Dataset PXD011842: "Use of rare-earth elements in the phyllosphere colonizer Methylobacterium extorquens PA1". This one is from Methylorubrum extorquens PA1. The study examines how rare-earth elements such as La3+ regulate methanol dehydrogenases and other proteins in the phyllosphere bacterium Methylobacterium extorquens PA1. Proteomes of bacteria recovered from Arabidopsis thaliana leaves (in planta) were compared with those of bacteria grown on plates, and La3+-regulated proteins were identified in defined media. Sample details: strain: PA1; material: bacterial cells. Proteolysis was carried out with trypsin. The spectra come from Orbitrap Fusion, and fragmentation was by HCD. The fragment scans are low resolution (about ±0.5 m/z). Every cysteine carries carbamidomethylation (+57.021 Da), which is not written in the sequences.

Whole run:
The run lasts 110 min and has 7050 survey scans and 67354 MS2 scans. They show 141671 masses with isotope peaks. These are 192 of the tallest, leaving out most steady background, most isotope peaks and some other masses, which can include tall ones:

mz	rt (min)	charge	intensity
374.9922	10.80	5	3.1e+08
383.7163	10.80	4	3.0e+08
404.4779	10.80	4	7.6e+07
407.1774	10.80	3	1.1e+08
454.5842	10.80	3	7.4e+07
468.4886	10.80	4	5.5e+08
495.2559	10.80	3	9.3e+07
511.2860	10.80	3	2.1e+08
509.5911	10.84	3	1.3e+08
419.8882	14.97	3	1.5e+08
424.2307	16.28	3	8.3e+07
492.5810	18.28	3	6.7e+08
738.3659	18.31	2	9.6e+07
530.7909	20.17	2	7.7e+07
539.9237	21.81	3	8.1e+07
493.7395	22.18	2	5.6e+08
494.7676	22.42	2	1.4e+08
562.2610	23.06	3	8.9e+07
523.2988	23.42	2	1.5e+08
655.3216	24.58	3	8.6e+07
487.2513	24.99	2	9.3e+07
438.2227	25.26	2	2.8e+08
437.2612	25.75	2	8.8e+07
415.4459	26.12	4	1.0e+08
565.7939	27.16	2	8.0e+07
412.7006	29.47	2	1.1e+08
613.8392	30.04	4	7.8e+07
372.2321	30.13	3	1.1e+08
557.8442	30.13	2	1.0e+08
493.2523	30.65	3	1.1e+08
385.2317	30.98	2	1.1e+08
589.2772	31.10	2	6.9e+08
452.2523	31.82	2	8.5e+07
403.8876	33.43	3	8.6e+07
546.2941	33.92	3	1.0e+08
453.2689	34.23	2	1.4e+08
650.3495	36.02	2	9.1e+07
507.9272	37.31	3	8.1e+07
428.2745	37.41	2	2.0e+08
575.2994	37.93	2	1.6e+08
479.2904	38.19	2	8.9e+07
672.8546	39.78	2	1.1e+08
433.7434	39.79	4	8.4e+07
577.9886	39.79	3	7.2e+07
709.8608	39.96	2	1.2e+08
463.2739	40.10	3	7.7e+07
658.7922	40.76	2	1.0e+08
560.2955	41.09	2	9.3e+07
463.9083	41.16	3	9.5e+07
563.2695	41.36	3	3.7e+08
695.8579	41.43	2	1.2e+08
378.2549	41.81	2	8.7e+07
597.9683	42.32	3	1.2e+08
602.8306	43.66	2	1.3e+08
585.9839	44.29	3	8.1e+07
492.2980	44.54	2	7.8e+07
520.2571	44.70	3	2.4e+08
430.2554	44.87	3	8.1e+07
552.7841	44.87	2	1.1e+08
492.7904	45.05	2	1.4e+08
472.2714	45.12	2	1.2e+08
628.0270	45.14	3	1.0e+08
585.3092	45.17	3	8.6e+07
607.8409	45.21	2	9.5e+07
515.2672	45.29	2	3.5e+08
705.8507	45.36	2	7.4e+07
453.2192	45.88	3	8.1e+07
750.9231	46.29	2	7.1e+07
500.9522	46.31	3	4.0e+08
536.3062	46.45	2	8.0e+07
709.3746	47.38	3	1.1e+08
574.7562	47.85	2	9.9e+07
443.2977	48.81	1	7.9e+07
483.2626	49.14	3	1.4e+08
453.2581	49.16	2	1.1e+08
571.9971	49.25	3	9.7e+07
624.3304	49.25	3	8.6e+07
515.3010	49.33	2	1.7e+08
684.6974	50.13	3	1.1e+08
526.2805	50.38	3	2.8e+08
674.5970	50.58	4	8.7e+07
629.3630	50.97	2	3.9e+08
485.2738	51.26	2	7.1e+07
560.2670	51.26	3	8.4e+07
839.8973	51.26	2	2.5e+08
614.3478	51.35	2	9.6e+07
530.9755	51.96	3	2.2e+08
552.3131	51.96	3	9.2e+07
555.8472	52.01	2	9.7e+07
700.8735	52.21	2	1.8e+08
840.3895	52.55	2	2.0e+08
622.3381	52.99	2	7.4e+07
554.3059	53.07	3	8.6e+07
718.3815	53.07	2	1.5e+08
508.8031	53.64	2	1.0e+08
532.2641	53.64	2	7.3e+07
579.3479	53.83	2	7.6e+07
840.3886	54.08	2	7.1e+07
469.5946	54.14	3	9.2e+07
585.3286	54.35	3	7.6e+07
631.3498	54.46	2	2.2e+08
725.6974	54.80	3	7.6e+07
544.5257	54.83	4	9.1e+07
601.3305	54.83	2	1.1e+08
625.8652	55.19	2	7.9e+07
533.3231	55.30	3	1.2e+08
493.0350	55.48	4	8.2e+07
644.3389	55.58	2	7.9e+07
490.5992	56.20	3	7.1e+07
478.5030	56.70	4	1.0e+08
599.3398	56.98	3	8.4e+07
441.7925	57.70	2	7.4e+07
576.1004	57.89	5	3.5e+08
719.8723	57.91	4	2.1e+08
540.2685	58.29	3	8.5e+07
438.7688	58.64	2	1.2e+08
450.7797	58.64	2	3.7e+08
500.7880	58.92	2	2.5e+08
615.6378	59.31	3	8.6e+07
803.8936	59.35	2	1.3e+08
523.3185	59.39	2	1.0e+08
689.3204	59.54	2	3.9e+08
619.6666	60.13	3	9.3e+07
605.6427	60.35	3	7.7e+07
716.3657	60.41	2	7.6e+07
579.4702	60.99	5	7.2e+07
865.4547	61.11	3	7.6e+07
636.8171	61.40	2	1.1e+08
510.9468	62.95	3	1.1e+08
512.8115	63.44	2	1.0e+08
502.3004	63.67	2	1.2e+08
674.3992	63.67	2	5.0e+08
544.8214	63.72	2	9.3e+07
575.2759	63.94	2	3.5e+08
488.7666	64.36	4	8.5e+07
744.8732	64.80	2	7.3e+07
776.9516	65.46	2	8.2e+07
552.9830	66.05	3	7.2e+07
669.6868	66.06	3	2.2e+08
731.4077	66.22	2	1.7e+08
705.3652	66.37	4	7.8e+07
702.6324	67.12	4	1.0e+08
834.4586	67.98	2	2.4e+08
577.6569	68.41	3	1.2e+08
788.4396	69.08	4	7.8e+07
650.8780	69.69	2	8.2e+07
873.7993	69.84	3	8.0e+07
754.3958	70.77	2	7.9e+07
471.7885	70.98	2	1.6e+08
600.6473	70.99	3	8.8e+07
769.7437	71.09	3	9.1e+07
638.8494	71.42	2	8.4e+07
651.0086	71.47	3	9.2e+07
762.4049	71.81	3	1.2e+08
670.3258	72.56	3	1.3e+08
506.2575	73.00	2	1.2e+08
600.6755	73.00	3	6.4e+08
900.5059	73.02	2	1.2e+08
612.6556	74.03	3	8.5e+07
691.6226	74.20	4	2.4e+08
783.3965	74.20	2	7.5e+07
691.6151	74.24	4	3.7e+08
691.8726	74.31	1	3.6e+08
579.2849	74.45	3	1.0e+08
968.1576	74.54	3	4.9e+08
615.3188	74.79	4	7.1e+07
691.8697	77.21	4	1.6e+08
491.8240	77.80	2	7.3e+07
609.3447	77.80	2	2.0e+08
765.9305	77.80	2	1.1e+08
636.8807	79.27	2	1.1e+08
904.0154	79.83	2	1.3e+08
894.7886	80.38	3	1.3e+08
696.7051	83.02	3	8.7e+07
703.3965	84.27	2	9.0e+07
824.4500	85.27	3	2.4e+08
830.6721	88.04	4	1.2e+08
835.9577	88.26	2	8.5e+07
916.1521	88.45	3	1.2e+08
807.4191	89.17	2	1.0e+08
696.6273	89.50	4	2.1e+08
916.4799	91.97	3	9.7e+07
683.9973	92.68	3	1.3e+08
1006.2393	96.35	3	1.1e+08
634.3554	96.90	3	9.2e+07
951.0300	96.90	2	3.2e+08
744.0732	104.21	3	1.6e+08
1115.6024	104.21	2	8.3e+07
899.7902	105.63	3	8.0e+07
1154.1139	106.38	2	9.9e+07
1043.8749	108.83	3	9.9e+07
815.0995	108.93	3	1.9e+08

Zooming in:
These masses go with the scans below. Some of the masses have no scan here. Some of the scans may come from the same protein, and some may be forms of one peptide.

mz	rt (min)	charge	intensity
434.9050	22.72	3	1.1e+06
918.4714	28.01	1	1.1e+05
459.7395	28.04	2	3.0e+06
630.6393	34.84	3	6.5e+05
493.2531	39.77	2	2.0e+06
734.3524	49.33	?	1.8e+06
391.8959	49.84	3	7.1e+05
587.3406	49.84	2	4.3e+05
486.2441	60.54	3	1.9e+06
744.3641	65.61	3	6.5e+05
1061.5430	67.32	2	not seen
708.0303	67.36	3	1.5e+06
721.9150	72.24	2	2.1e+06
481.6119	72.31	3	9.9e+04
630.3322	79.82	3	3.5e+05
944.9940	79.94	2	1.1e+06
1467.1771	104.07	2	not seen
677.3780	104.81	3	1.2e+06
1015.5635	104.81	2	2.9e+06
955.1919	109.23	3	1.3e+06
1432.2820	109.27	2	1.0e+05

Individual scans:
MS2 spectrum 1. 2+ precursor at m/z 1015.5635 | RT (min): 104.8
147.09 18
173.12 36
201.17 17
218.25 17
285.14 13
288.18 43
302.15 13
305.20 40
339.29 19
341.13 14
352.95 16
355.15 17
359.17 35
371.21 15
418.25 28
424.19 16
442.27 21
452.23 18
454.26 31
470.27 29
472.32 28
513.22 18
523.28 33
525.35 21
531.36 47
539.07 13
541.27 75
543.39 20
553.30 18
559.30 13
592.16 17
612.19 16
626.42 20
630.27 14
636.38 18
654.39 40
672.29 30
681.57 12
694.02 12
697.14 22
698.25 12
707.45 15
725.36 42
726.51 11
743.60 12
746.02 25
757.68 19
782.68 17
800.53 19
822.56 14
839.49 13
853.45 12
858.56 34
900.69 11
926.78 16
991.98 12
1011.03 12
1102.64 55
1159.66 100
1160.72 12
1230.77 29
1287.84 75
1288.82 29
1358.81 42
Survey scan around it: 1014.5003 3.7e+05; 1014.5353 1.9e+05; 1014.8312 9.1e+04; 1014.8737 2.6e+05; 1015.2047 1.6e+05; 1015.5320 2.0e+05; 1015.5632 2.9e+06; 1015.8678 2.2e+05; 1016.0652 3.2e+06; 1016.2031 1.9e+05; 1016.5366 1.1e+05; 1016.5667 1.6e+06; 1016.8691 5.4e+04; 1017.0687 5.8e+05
Top candidate: TVTADALAGAGPFDLVLLSAK (very strong)
Annotation: 147.09 -> y1; 173.12 -> a2; 201.17 -> b2; 218.25 -> y2; 288.18 -> y3-NH3; 302.15 -> b3; 305.20 -> y3; 355.15 -> b4-H2O; 418.25 -> y4; 470.27 -> b5-H2O; 531.36 -> y5; 541.27 -> b6-H2O; 559.30 -> b6; 654.39 -> b7-H2O; 672.29 -> b7; 725.36 -> b8-H2O; 743.60 -> y7; 800.53 -> b9; 853.45 -> b10-H2O; 858.56 -> y8; 1102.64 -> y10; 1159.66 -> y11; 1160.72 -> y11 M+1; 1230.77 -> y12; 1287.84 -> y13; 1288.82 -> y13 M+1; 1358.81 -> y14

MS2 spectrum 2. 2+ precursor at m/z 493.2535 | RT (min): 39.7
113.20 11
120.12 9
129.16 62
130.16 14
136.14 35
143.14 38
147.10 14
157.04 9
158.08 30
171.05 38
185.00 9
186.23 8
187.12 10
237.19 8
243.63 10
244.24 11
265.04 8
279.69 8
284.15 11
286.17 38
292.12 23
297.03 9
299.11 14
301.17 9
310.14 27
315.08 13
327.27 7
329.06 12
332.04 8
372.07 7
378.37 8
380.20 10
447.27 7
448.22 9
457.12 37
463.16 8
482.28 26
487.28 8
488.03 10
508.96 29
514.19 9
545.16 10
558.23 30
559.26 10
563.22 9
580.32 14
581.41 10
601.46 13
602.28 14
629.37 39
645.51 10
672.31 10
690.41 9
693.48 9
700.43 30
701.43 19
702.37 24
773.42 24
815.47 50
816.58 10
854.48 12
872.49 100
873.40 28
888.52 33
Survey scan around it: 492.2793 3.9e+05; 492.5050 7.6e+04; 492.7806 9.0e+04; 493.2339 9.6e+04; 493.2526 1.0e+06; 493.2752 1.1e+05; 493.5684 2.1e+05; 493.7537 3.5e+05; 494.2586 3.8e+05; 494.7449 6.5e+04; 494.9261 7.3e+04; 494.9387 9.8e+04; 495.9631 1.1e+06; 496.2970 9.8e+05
Top candidate: IGDAATFYK (very strong)
Annotation: 120.12 -> imm(F); 129.16 -> y1-H2O; 136.14 -> imm(Y); 143.14 -> a2; 147.10 -> y1; 171.05 -> b2; 279.69 -> y4++; 286.17 -> b3; 292.12 -> y2-H2O; 310.14 -> y2; 457.12 -> y3; 558.23 -> y4; 559.26 -> y4 M+1; 629.37 -> y5; 700.43 -> y6; 815.47 -> y7; 816.58 -> y7 M+1; 872.49 -> y8; 873.40 -> y8 M+1

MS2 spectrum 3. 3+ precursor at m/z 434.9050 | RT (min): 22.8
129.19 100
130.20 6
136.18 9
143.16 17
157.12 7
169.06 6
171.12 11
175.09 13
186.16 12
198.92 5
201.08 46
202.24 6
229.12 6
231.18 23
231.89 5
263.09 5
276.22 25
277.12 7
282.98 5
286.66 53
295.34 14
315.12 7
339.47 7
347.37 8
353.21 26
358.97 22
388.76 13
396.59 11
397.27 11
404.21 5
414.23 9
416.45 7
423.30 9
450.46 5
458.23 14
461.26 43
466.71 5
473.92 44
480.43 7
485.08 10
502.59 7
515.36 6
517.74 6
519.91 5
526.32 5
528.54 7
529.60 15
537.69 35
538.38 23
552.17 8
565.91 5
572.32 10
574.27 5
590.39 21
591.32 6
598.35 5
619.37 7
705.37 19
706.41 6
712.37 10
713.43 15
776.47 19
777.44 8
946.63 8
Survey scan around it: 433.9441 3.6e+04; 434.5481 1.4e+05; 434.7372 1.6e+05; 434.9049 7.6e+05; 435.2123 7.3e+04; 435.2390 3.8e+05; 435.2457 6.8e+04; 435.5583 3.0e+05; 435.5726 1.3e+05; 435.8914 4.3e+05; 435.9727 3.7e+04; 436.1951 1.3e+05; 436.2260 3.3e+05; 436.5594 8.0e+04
Top candidate: DLKGLADEGKTR (very strong)
Annotation: 157.12 -> y1-H2O; 175.09 -> y1; 201.08 -> a2; 229.12 -> b2; 231.18 -> y4++; 276.22 -> y2; 353.21 -> y6++; 358.97 -> y10+++; 388.76 -> y7++; 396.59 -> y11+++; 397.27 -> b4-NH3; 404.21 -> y3; 414.23 -> b4; 450.46 -> b9++; 461.26 -> y4; 473.92 -> y9++; 537.69 -> y10++; 572.32 -> y5-H2O; 590.39 -> y5; 591.32 -> y5 M+1; 598.35 -> b6; 705.37 -> y6; 706.41 -> y6 M+1; 713.43 -> b7; 776.47 -> y7; 777.44 -> y7 M+1; 946.63 -> y9

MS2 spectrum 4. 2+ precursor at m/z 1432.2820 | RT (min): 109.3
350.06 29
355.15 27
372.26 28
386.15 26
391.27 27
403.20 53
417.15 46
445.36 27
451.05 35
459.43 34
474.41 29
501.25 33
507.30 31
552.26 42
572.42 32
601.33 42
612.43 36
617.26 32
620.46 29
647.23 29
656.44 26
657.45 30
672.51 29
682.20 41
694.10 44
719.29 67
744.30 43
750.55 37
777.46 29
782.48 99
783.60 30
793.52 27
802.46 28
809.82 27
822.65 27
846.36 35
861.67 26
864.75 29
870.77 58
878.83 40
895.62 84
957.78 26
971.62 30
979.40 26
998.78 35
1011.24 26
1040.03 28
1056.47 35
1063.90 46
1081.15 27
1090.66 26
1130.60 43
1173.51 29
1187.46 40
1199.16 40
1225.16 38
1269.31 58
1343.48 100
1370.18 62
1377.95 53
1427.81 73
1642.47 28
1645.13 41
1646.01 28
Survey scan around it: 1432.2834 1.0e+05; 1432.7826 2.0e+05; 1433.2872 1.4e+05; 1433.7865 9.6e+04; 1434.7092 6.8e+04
Top candidate: AYDLDSVVADVAPAVGPGTAVLPILNGLR (strong)
Annotation: 350.06 -> b3; 445.36 -> b4-H2O; 459.43 -> y4; 572.42 -> y5; 647.23 -> b6-H2O; 782.48 -> y7; 783.60 -> y7 M+1; 895.62 -> y8; 1130.60 -> b11-H2O; 1377.95 -> y14; 1645.13 -> y17; 1646.01 -> y17 M+1

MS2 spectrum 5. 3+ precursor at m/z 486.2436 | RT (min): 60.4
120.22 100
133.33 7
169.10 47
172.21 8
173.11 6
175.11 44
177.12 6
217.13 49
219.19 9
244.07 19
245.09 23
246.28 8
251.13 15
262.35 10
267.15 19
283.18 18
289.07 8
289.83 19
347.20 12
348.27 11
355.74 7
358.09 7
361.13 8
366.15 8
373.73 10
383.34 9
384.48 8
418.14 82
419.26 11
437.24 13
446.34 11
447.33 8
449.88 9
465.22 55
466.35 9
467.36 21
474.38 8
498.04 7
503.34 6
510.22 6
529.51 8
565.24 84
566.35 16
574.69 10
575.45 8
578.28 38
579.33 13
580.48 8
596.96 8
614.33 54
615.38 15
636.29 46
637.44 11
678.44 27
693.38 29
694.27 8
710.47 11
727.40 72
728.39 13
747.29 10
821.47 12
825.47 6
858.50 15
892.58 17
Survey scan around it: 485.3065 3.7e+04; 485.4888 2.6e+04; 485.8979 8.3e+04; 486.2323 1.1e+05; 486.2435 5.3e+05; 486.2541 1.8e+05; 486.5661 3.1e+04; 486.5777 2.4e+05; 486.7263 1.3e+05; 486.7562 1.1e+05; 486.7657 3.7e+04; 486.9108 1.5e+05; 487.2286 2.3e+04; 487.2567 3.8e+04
Top candidate: HLDVLDQAFGADR (very strong)
Annotation: 120.22 -> imm(F); 175.11 -> y1; 251.13 -> b2; 283.18 -> y5++; 289.83 -> b5++; 347.20 -> b6++; 361.13 -> y3; 366.15 -> b3; 418.14 -> y4; 419.26 -> y4 M+1; 437.24 -> a4; 465.22 -> b4; 466.35 -> b4 M+1; 565.24 -> y5; 566.35 -> y5 M+1; 578.28 -> b5; 579.33 -> b5 M+1; 636.29 -> y6; 637.44 -> y6 M+1; 693.38 -> b6; 694.27 -> b6 M+1; 747.29 -> y7-NH3; 821.47 -> b7; 892.58 -> b8

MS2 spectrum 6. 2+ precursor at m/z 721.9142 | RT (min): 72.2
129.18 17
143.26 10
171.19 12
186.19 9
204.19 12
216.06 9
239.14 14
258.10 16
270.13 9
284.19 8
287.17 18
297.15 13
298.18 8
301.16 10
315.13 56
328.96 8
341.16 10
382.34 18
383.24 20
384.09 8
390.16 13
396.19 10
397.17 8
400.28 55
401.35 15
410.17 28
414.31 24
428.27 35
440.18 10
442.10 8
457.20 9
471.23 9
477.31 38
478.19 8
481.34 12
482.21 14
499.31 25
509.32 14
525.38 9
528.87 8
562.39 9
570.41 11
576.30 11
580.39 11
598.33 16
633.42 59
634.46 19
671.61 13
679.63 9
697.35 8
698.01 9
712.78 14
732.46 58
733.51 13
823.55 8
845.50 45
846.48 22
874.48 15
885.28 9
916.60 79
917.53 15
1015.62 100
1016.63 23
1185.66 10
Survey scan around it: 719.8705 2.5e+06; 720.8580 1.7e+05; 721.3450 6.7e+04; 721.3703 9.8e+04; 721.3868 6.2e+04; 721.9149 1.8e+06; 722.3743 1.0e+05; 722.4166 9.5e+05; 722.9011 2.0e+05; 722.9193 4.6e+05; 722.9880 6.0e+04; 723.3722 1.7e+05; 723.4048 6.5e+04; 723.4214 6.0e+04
Top candidate: LGSGIVALVGVSADGK (very strong)
Annotation: 129.18 -> y1-H2O; 143.26 -> a2; 171.19 -> b2; 186.19 -> y2-H2O; 204.19 -> y2; 258.10 -> b3; 287.17 -> a4; 297.15 -> b4-H2O; 301.16 -> y3-H2O; 315.13 -> b4; 390.16 -> y4; 400.28 -> a5; 410.17 -> b5-H2O; 428.27 -> b5; 477.31 -> y5; 478.19 -> y5 M+1; 509.32 -> b6-H2O; 570.41 -> a7; 576.30 -> y6; 580.39 -> b7-H2O; 598.33 -> b7; 633.42 -> y7; 634.46 -> y7 M+1; 712.78 -> prec-H2O++; 732.46 -> y8; 733.51 -> y8 M+1; 845.50 -> y9; 846.48 -> y9 M+1; 916.60 -> y10; 917.53 -> y10 M+1; 1015.62 -> y11; 1016.63 -> y11 M+1; 1185.66 -> y13

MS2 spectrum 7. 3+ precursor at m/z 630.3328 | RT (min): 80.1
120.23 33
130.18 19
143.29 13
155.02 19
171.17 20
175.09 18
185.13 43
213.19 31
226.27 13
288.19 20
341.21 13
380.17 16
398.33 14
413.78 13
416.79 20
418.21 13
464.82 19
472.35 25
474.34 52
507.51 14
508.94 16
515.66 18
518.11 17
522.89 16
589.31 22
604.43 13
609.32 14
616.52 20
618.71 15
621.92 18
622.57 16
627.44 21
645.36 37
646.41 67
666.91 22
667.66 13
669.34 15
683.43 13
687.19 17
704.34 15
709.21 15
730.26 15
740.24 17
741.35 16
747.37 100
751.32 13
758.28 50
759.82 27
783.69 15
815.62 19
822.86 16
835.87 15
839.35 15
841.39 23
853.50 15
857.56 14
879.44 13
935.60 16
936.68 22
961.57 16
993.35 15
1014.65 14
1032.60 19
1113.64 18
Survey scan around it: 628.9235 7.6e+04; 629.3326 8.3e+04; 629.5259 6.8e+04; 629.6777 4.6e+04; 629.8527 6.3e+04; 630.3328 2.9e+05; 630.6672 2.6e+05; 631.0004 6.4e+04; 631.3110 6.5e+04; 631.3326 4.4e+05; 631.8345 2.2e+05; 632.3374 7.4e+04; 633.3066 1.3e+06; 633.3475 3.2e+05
Top candidate: VLGGSCAIVATLTGDGEIR (very strong)
Annotation: 175.09 -> y1; 185.13 -> a2; 213.19 -> b2; 288.19 -> y2; 464.82 -> b10++; 474.34 -> y4; 589.31 -> y5; 622.57 -> b13++; 645.36 -> b7; 646.41 -> y6; 747.37 -> y7; 758.28 -> b8; 857.56 -> b9; 961.57 -> y9; 1032.60 -> y10; 1113.64 -> y11-H2O

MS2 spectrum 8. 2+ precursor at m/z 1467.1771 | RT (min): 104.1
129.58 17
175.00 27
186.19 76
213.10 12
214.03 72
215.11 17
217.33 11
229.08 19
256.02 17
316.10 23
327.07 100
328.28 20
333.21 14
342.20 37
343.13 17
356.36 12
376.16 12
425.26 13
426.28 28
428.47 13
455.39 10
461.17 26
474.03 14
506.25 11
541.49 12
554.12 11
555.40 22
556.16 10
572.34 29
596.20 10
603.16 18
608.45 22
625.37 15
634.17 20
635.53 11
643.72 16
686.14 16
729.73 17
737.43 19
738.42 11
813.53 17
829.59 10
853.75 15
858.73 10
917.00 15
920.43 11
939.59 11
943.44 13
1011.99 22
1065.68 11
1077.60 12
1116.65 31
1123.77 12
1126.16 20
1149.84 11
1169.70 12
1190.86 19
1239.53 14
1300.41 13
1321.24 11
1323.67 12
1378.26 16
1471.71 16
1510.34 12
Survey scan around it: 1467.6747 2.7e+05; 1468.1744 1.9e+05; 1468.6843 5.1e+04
Top candidate: NVIVEFPSYDDALACWNSDLYQSAR (strong)
Annotation: 175.00 -> y1; 186.19 -> a2; 214.03 -> b2; 229.08 -> y2-NH3; 316.10 -> y3-NH3; 327.07 -> b3; 333.21 -> y3; 426.28 -> b4; 461.17 -> y4; 555.40 -> b5; 737.43 -> y6; 738.42 -> y6 M+1; 939.59 -> y8; 1116.65 -> y19++; 1239.53 -> y10

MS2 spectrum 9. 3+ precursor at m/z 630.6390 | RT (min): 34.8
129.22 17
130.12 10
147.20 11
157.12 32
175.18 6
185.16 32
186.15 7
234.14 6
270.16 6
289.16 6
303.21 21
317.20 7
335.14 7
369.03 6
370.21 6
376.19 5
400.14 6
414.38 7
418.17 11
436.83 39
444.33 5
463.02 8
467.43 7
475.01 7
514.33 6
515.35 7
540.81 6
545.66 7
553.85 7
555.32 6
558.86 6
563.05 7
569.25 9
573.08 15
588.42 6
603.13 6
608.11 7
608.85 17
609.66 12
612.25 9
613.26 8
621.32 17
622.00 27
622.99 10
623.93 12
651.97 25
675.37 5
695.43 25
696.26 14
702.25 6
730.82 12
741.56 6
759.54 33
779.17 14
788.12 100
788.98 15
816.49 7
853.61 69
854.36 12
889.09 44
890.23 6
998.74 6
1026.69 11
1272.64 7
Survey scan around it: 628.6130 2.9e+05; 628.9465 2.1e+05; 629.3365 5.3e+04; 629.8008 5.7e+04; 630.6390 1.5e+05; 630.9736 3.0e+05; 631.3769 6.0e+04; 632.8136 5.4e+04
Top candidate: IAMGGASGGGDEAREIN[Deamidated]GVK (very strong)
Annotation: 129.22 -> y1-H2O; 147.20 -> y1; 157.12 -> a2; 185.16 -> b2; 303.21 -> y3; 418.17 -> y4; 444.33 -> y8++; 514.33 -> y5-NH3; 569.25 -> y18+++; 588.42 -> b7; 651.97 -> y13++; 695.43 -> y14++; 702.25 -> b9; 730.82 -> y15++; 759.54 -> y16++; 779.17 -> y17-H2O++; 788.12 -> y17++; 816.49 -> y7; 853.61 -> y18++; 889.09 -> y19++

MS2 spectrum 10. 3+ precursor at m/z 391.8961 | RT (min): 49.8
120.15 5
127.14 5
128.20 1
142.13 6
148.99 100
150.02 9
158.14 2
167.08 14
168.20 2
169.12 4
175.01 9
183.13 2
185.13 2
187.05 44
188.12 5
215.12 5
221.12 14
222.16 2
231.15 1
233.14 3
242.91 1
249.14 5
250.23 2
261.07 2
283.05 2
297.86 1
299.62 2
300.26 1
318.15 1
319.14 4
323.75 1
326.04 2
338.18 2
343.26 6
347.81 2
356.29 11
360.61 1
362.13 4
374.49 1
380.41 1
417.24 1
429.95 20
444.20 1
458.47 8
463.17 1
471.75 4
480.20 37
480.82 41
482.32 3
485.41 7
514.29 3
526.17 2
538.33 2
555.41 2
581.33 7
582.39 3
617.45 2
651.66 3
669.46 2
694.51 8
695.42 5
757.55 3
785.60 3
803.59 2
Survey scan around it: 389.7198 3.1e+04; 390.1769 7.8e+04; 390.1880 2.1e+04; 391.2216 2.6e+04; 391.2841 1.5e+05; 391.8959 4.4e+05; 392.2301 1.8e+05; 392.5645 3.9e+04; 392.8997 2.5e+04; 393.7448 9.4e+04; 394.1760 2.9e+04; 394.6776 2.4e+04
Top candidate: DVTFLVRPAR (very strong)
Annotation: 120.15 -> imm(F); 175.01 -> y1; 187.05 -> a2; 215.12 -> b2; 299.62 -> y5++; 343.26 -> y3; 356.29 -> y6++; 429.95 -> y7++; 480.20 -> y8++; 482.32 -> y4-NH3; 694.51 -> y6-NH3

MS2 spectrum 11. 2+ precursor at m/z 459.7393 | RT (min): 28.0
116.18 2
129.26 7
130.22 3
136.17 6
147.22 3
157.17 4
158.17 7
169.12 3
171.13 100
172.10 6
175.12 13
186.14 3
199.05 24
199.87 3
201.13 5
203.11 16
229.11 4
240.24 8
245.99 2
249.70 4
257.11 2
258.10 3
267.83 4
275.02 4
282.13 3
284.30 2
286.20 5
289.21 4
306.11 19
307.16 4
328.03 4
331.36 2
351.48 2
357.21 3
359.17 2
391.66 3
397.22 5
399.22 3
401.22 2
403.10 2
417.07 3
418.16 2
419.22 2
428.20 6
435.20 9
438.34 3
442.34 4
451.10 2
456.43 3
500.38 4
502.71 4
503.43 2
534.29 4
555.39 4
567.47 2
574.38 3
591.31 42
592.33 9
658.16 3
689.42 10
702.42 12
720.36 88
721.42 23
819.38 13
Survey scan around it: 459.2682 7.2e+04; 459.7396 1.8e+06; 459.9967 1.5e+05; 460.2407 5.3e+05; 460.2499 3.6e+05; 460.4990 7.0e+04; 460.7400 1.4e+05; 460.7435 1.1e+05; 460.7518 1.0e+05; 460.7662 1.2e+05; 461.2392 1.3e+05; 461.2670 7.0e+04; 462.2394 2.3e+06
Top candidate: VVEGVEMR (very strong)
Annotation: 171.13 -> a2; 175.12 -> y1; 199.05 -> b2; 306.11 -> y2; 357.21 -> a4; 435.20 -> y3; 534.29 -> y4; 591.31 -> y5; 592.33 -> y5 M+1; 720.36 -> y6; 721.42 -> y6 M+1; 819.38 -> y7

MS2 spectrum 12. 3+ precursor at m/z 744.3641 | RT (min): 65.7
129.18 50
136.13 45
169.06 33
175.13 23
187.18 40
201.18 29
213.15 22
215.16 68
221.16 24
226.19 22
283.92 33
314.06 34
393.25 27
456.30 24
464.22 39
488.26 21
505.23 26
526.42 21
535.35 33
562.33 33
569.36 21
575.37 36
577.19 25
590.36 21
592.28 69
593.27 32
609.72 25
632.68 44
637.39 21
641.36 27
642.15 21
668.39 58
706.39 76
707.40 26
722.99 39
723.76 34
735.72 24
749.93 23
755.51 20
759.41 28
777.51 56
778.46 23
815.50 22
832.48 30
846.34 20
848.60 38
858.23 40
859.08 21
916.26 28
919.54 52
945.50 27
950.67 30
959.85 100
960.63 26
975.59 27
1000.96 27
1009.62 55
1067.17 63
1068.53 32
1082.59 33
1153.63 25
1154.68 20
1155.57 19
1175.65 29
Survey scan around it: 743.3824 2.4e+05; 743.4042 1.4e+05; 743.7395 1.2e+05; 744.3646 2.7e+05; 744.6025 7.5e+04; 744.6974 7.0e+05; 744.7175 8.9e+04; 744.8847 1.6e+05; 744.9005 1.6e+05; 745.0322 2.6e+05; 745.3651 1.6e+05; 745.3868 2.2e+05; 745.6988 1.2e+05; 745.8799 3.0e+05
Top candidate: VDVSDAEAYKAYAAANGAAFAR (very strong)
Annotation: 136.13 -> imm(Y); 175.13 -> y1; 187.18 -> a2; 201.18 -> b4++; 215.16 -> b2; 393.25 -> y3; 464.22 -> y4; 488.26 -> a5; 535.35 -> y5; 575.37 -> b11++; 577.19 -> y12++; 592.28 -> y6; 593.27 -> y6 M+1; 641.36 -> y13++; 706.39 -> y7; 707.40 -> y7 M+1; 722.99 -> y14++; 759.41 -> y8-H2O or a8; 777.51 -> y8; 778.46 -> y8 M+1; 848.60 -> y9; 858.23 -> y17++; 916.26 -> y18++; 919.54 -> y10; 959.85 -> y19++; 1082.59 -> y11; 1153.63 -> y12; 1154.68 -> y12 M+1

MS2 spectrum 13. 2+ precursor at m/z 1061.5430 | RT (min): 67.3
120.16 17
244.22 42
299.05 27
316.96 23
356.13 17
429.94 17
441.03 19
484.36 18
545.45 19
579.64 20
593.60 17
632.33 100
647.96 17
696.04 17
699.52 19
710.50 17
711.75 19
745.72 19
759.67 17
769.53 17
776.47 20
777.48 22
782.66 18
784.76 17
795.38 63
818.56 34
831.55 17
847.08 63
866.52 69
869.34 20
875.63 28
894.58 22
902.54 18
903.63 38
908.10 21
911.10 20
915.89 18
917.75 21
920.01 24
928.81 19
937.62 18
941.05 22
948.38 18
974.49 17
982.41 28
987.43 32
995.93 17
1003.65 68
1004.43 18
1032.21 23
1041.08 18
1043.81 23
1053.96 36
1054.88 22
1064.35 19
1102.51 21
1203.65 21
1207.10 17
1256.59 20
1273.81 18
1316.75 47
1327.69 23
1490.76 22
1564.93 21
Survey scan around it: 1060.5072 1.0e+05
Top candidate: SASALGATFLTVHAYPQTMR (very strong)
Annotation: 120.16 -> imm(F); 299.05 -> b4-H2O; 632.33 -> y5; 795.38 -> y6; 818.56 -> y14++; 847.08 -> y15++; 866.52 -> y7; 894.58 -> y16-H2O++; 903.63 -> y16++; 1003.65 -> y8; 1102.51 -> y9; 1203.65 -> y10; 1256.59 -> b13; 1316.75 -> y11; 1327.69 -> b14; 1490.76 -> b15; 1564.93 -> y13

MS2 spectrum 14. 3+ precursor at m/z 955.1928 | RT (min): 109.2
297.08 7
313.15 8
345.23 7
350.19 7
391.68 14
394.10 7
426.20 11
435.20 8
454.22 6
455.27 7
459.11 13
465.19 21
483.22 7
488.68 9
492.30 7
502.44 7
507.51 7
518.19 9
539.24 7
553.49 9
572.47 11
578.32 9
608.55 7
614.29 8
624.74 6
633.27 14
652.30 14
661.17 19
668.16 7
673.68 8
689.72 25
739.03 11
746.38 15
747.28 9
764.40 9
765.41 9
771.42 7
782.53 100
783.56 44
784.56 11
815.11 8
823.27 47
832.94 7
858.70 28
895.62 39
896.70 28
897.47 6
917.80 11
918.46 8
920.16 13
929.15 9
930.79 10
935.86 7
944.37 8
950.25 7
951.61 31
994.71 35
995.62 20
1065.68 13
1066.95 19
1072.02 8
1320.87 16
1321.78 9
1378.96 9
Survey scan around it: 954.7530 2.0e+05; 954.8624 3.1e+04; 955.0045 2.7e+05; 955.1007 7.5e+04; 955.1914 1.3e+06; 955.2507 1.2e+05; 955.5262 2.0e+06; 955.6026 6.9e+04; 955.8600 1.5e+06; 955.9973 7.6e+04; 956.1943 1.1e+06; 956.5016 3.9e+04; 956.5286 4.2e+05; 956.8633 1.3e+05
The same neutral mass as scan 4, at another charge and at about the same time. The peaks in common include that scan's b3, y5, y7 and y8.
Top candidate: AYDLDSVVADVAPAVGPGTAVLPILNGLR (very strong)
Annotation: 345.23 -> y3; 350.19 -> b3; 435.20 -> a4; 572.47 -> y5; 578.32 -> b5; 661.17 -> y13++; 689.72 -> y14++; 739.03 -> y15++; 746.38 -> b7-H2O; 747.28 -> b7-H2O M+1; 764.40 -> b7; 782.53 -> y7; 783.56 -> y7 M+1; 823.27 -> y17++; 858.70 -> y18++; 895.62 -> y8; 896.70 -> y8 M+1; 994.71 -> y9; 995.62 -> y9 M+1; 1065.68 -> y10; 1320.87 -> y13; 1321.78 -> y13 M+1

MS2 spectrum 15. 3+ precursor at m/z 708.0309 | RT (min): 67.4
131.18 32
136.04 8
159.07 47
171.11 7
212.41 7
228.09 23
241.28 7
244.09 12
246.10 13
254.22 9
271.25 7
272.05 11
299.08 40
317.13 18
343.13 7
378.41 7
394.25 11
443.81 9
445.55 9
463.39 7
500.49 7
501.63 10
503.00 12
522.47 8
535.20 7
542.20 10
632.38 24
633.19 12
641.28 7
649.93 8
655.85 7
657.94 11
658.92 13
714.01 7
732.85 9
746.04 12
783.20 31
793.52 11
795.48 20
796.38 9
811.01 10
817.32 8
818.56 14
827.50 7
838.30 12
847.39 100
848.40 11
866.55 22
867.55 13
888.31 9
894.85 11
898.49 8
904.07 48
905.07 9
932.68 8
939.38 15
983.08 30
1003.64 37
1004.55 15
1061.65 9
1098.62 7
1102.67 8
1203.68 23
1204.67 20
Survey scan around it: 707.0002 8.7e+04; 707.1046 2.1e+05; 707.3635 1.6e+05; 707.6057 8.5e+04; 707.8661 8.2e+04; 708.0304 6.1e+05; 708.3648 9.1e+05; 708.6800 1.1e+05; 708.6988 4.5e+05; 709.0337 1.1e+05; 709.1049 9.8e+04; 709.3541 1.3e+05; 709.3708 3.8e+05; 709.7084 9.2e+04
Same neutral mass as scan 13, in a different charge state and at about the same time. The peaks in common include scan 13's y5, y6, y7, y8, y9, y10, y14++ and y15++.
Top candidate: SASALGATFLTVHAYPQTMR (very strong)
Annotation: 131.18 -> a2; 136.04 -> imm(Y); 159.07 -> b2; 228.09 -> b3-H2O; 246.10 -> b3; 299.08 -> b4-H2O; 317.13 -> b4; 522.47 -> y13+++; 535.20 -> y4; 632.38 -> y5; 633.19 -> y5 M+1; 641.28 -> b8-H2O; 658.92 -> y11++; 732.85 -> y12++; 746.04 -> b15++; 783.20 -> y13++; 795.48 -> y6; 796.38 -> y6 M+1; 818.56 -> y14++; 847.39 -> y15++; 866.55 -> y7; 867.55 -> y7 M+1; 939.38 -> y17++; 1003.64 -> y8; 1004.55 -> y8 M+1; 1102.67 -> y9; 1203.68 -> y10; 1204.67 -> y10 M+1

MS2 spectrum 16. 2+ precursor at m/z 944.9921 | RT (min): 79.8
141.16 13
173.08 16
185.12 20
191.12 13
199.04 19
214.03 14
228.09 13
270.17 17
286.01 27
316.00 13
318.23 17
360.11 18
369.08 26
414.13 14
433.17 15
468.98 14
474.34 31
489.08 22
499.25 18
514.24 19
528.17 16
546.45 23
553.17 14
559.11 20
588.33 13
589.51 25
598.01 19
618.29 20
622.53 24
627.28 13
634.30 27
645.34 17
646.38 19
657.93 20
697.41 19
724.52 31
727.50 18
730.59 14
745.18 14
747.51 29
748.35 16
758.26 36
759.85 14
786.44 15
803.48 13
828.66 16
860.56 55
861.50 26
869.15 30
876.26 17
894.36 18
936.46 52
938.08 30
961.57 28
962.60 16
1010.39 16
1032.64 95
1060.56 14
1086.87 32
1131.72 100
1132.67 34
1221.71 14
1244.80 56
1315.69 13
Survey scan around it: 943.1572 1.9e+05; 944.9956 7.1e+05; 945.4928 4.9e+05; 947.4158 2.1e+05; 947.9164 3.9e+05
The same neutral mass as scan 7, in a different charge state and at about the same time. Shared peaks include scan 7's b7, y4, y5, y6, y7, y9 and y10.
Top candidate: VLGGSCAIVATLTGDGEIR (very strong)
Annotation: 474.34 -> y4; 546.45 -> a6; 589.51 -> y5; 645.34 -> b7; 646.38 -> y6; 730.59 -> a8; 747.51 -> y7; 748.35 -> y7 M+1; 860.56 -> y8; 861.50 -> y8 M+1; 936.46 -> prec-H2O++; 961.57 -> y9; 962.60 -> y9 M+1; 1032.64 -> y10; 1131.72 -> y11; 1132.67 -> y11 M+1; 1244.80 -> y12; 1315.69 -> y13

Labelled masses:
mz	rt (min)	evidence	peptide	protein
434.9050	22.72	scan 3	DLKGLADEGKTR	alaS
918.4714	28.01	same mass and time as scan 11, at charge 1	VVEGVEMR	alaS
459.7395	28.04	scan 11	VVEGVEMR	alaS
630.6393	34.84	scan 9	IAMGGASGGGDEAREIN[Deamidated]GVK	alaS
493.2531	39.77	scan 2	IGDAATFYK	pyrF
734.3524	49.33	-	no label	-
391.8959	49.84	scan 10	DVTFLVRPAR	panE
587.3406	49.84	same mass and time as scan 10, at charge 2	DVTFLVRPAR	panE
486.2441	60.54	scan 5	HLDVLDQAFGADR	panE
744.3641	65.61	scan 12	VDVSDAEAYKAYAAANGAAFAR	pyrF
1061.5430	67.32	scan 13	SASALGATFLTVHAYPQTMR	pyrF
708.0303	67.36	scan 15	SASALGATFLTVHAYPQTMR	pyrF
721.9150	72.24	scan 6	LGSGIVALVGVSADGK	alaS
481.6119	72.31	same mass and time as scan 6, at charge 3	LGSGIVALVGVSADGK	alaS
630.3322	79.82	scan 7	VLGGSCAIVATLTGDGEIR	panE
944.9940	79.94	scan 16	VLGGSCAIVATLTGDGEIR	panE
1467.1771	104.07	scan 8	NVIVEFPSYDDALACWNSDLYQSAR	pyrF
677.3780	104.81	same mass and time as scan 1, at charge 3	TVTADALAGAGPFDLVLLSAK	panE
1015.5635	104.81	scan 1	TVTADALAGAGPFDLVLLSAK	panE
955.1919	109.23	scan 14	AYDLDSVVADVAPAVGPGTAVLPILNGLR	panE
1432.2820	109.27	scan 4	AYDLDSVVADVAPAVGPGTAVLPILNGLR	panE

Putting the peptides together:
- Scans 1, 4, 5, 7, 10, 14 and 16: 5 peptides of 2-dehydropantoate 2-reductase (panE, A0AAX3W9E3, Methylorubrum extorquens). These scans cover residues 25-34 and 59-140 of its 312 residues.
- Scans 2, 8, 12, 13 and 15: 4 peptides of Orotidine 5'-phosphate decarboxylase (pyrF, A0A2N9AUU1, Methylorubrum extorquens). These scans cover residues 30-38, 81-100, 244-265 and 288-312 of its 348 residues.
- Scans 3, 6, 9 and 11: 4 peptides of Alanine--tRNA ligase (alaS, A9W5Y4, Methylorubrum extorquens). These scans cover residues 768-787 and 792-827 of its 891 residues.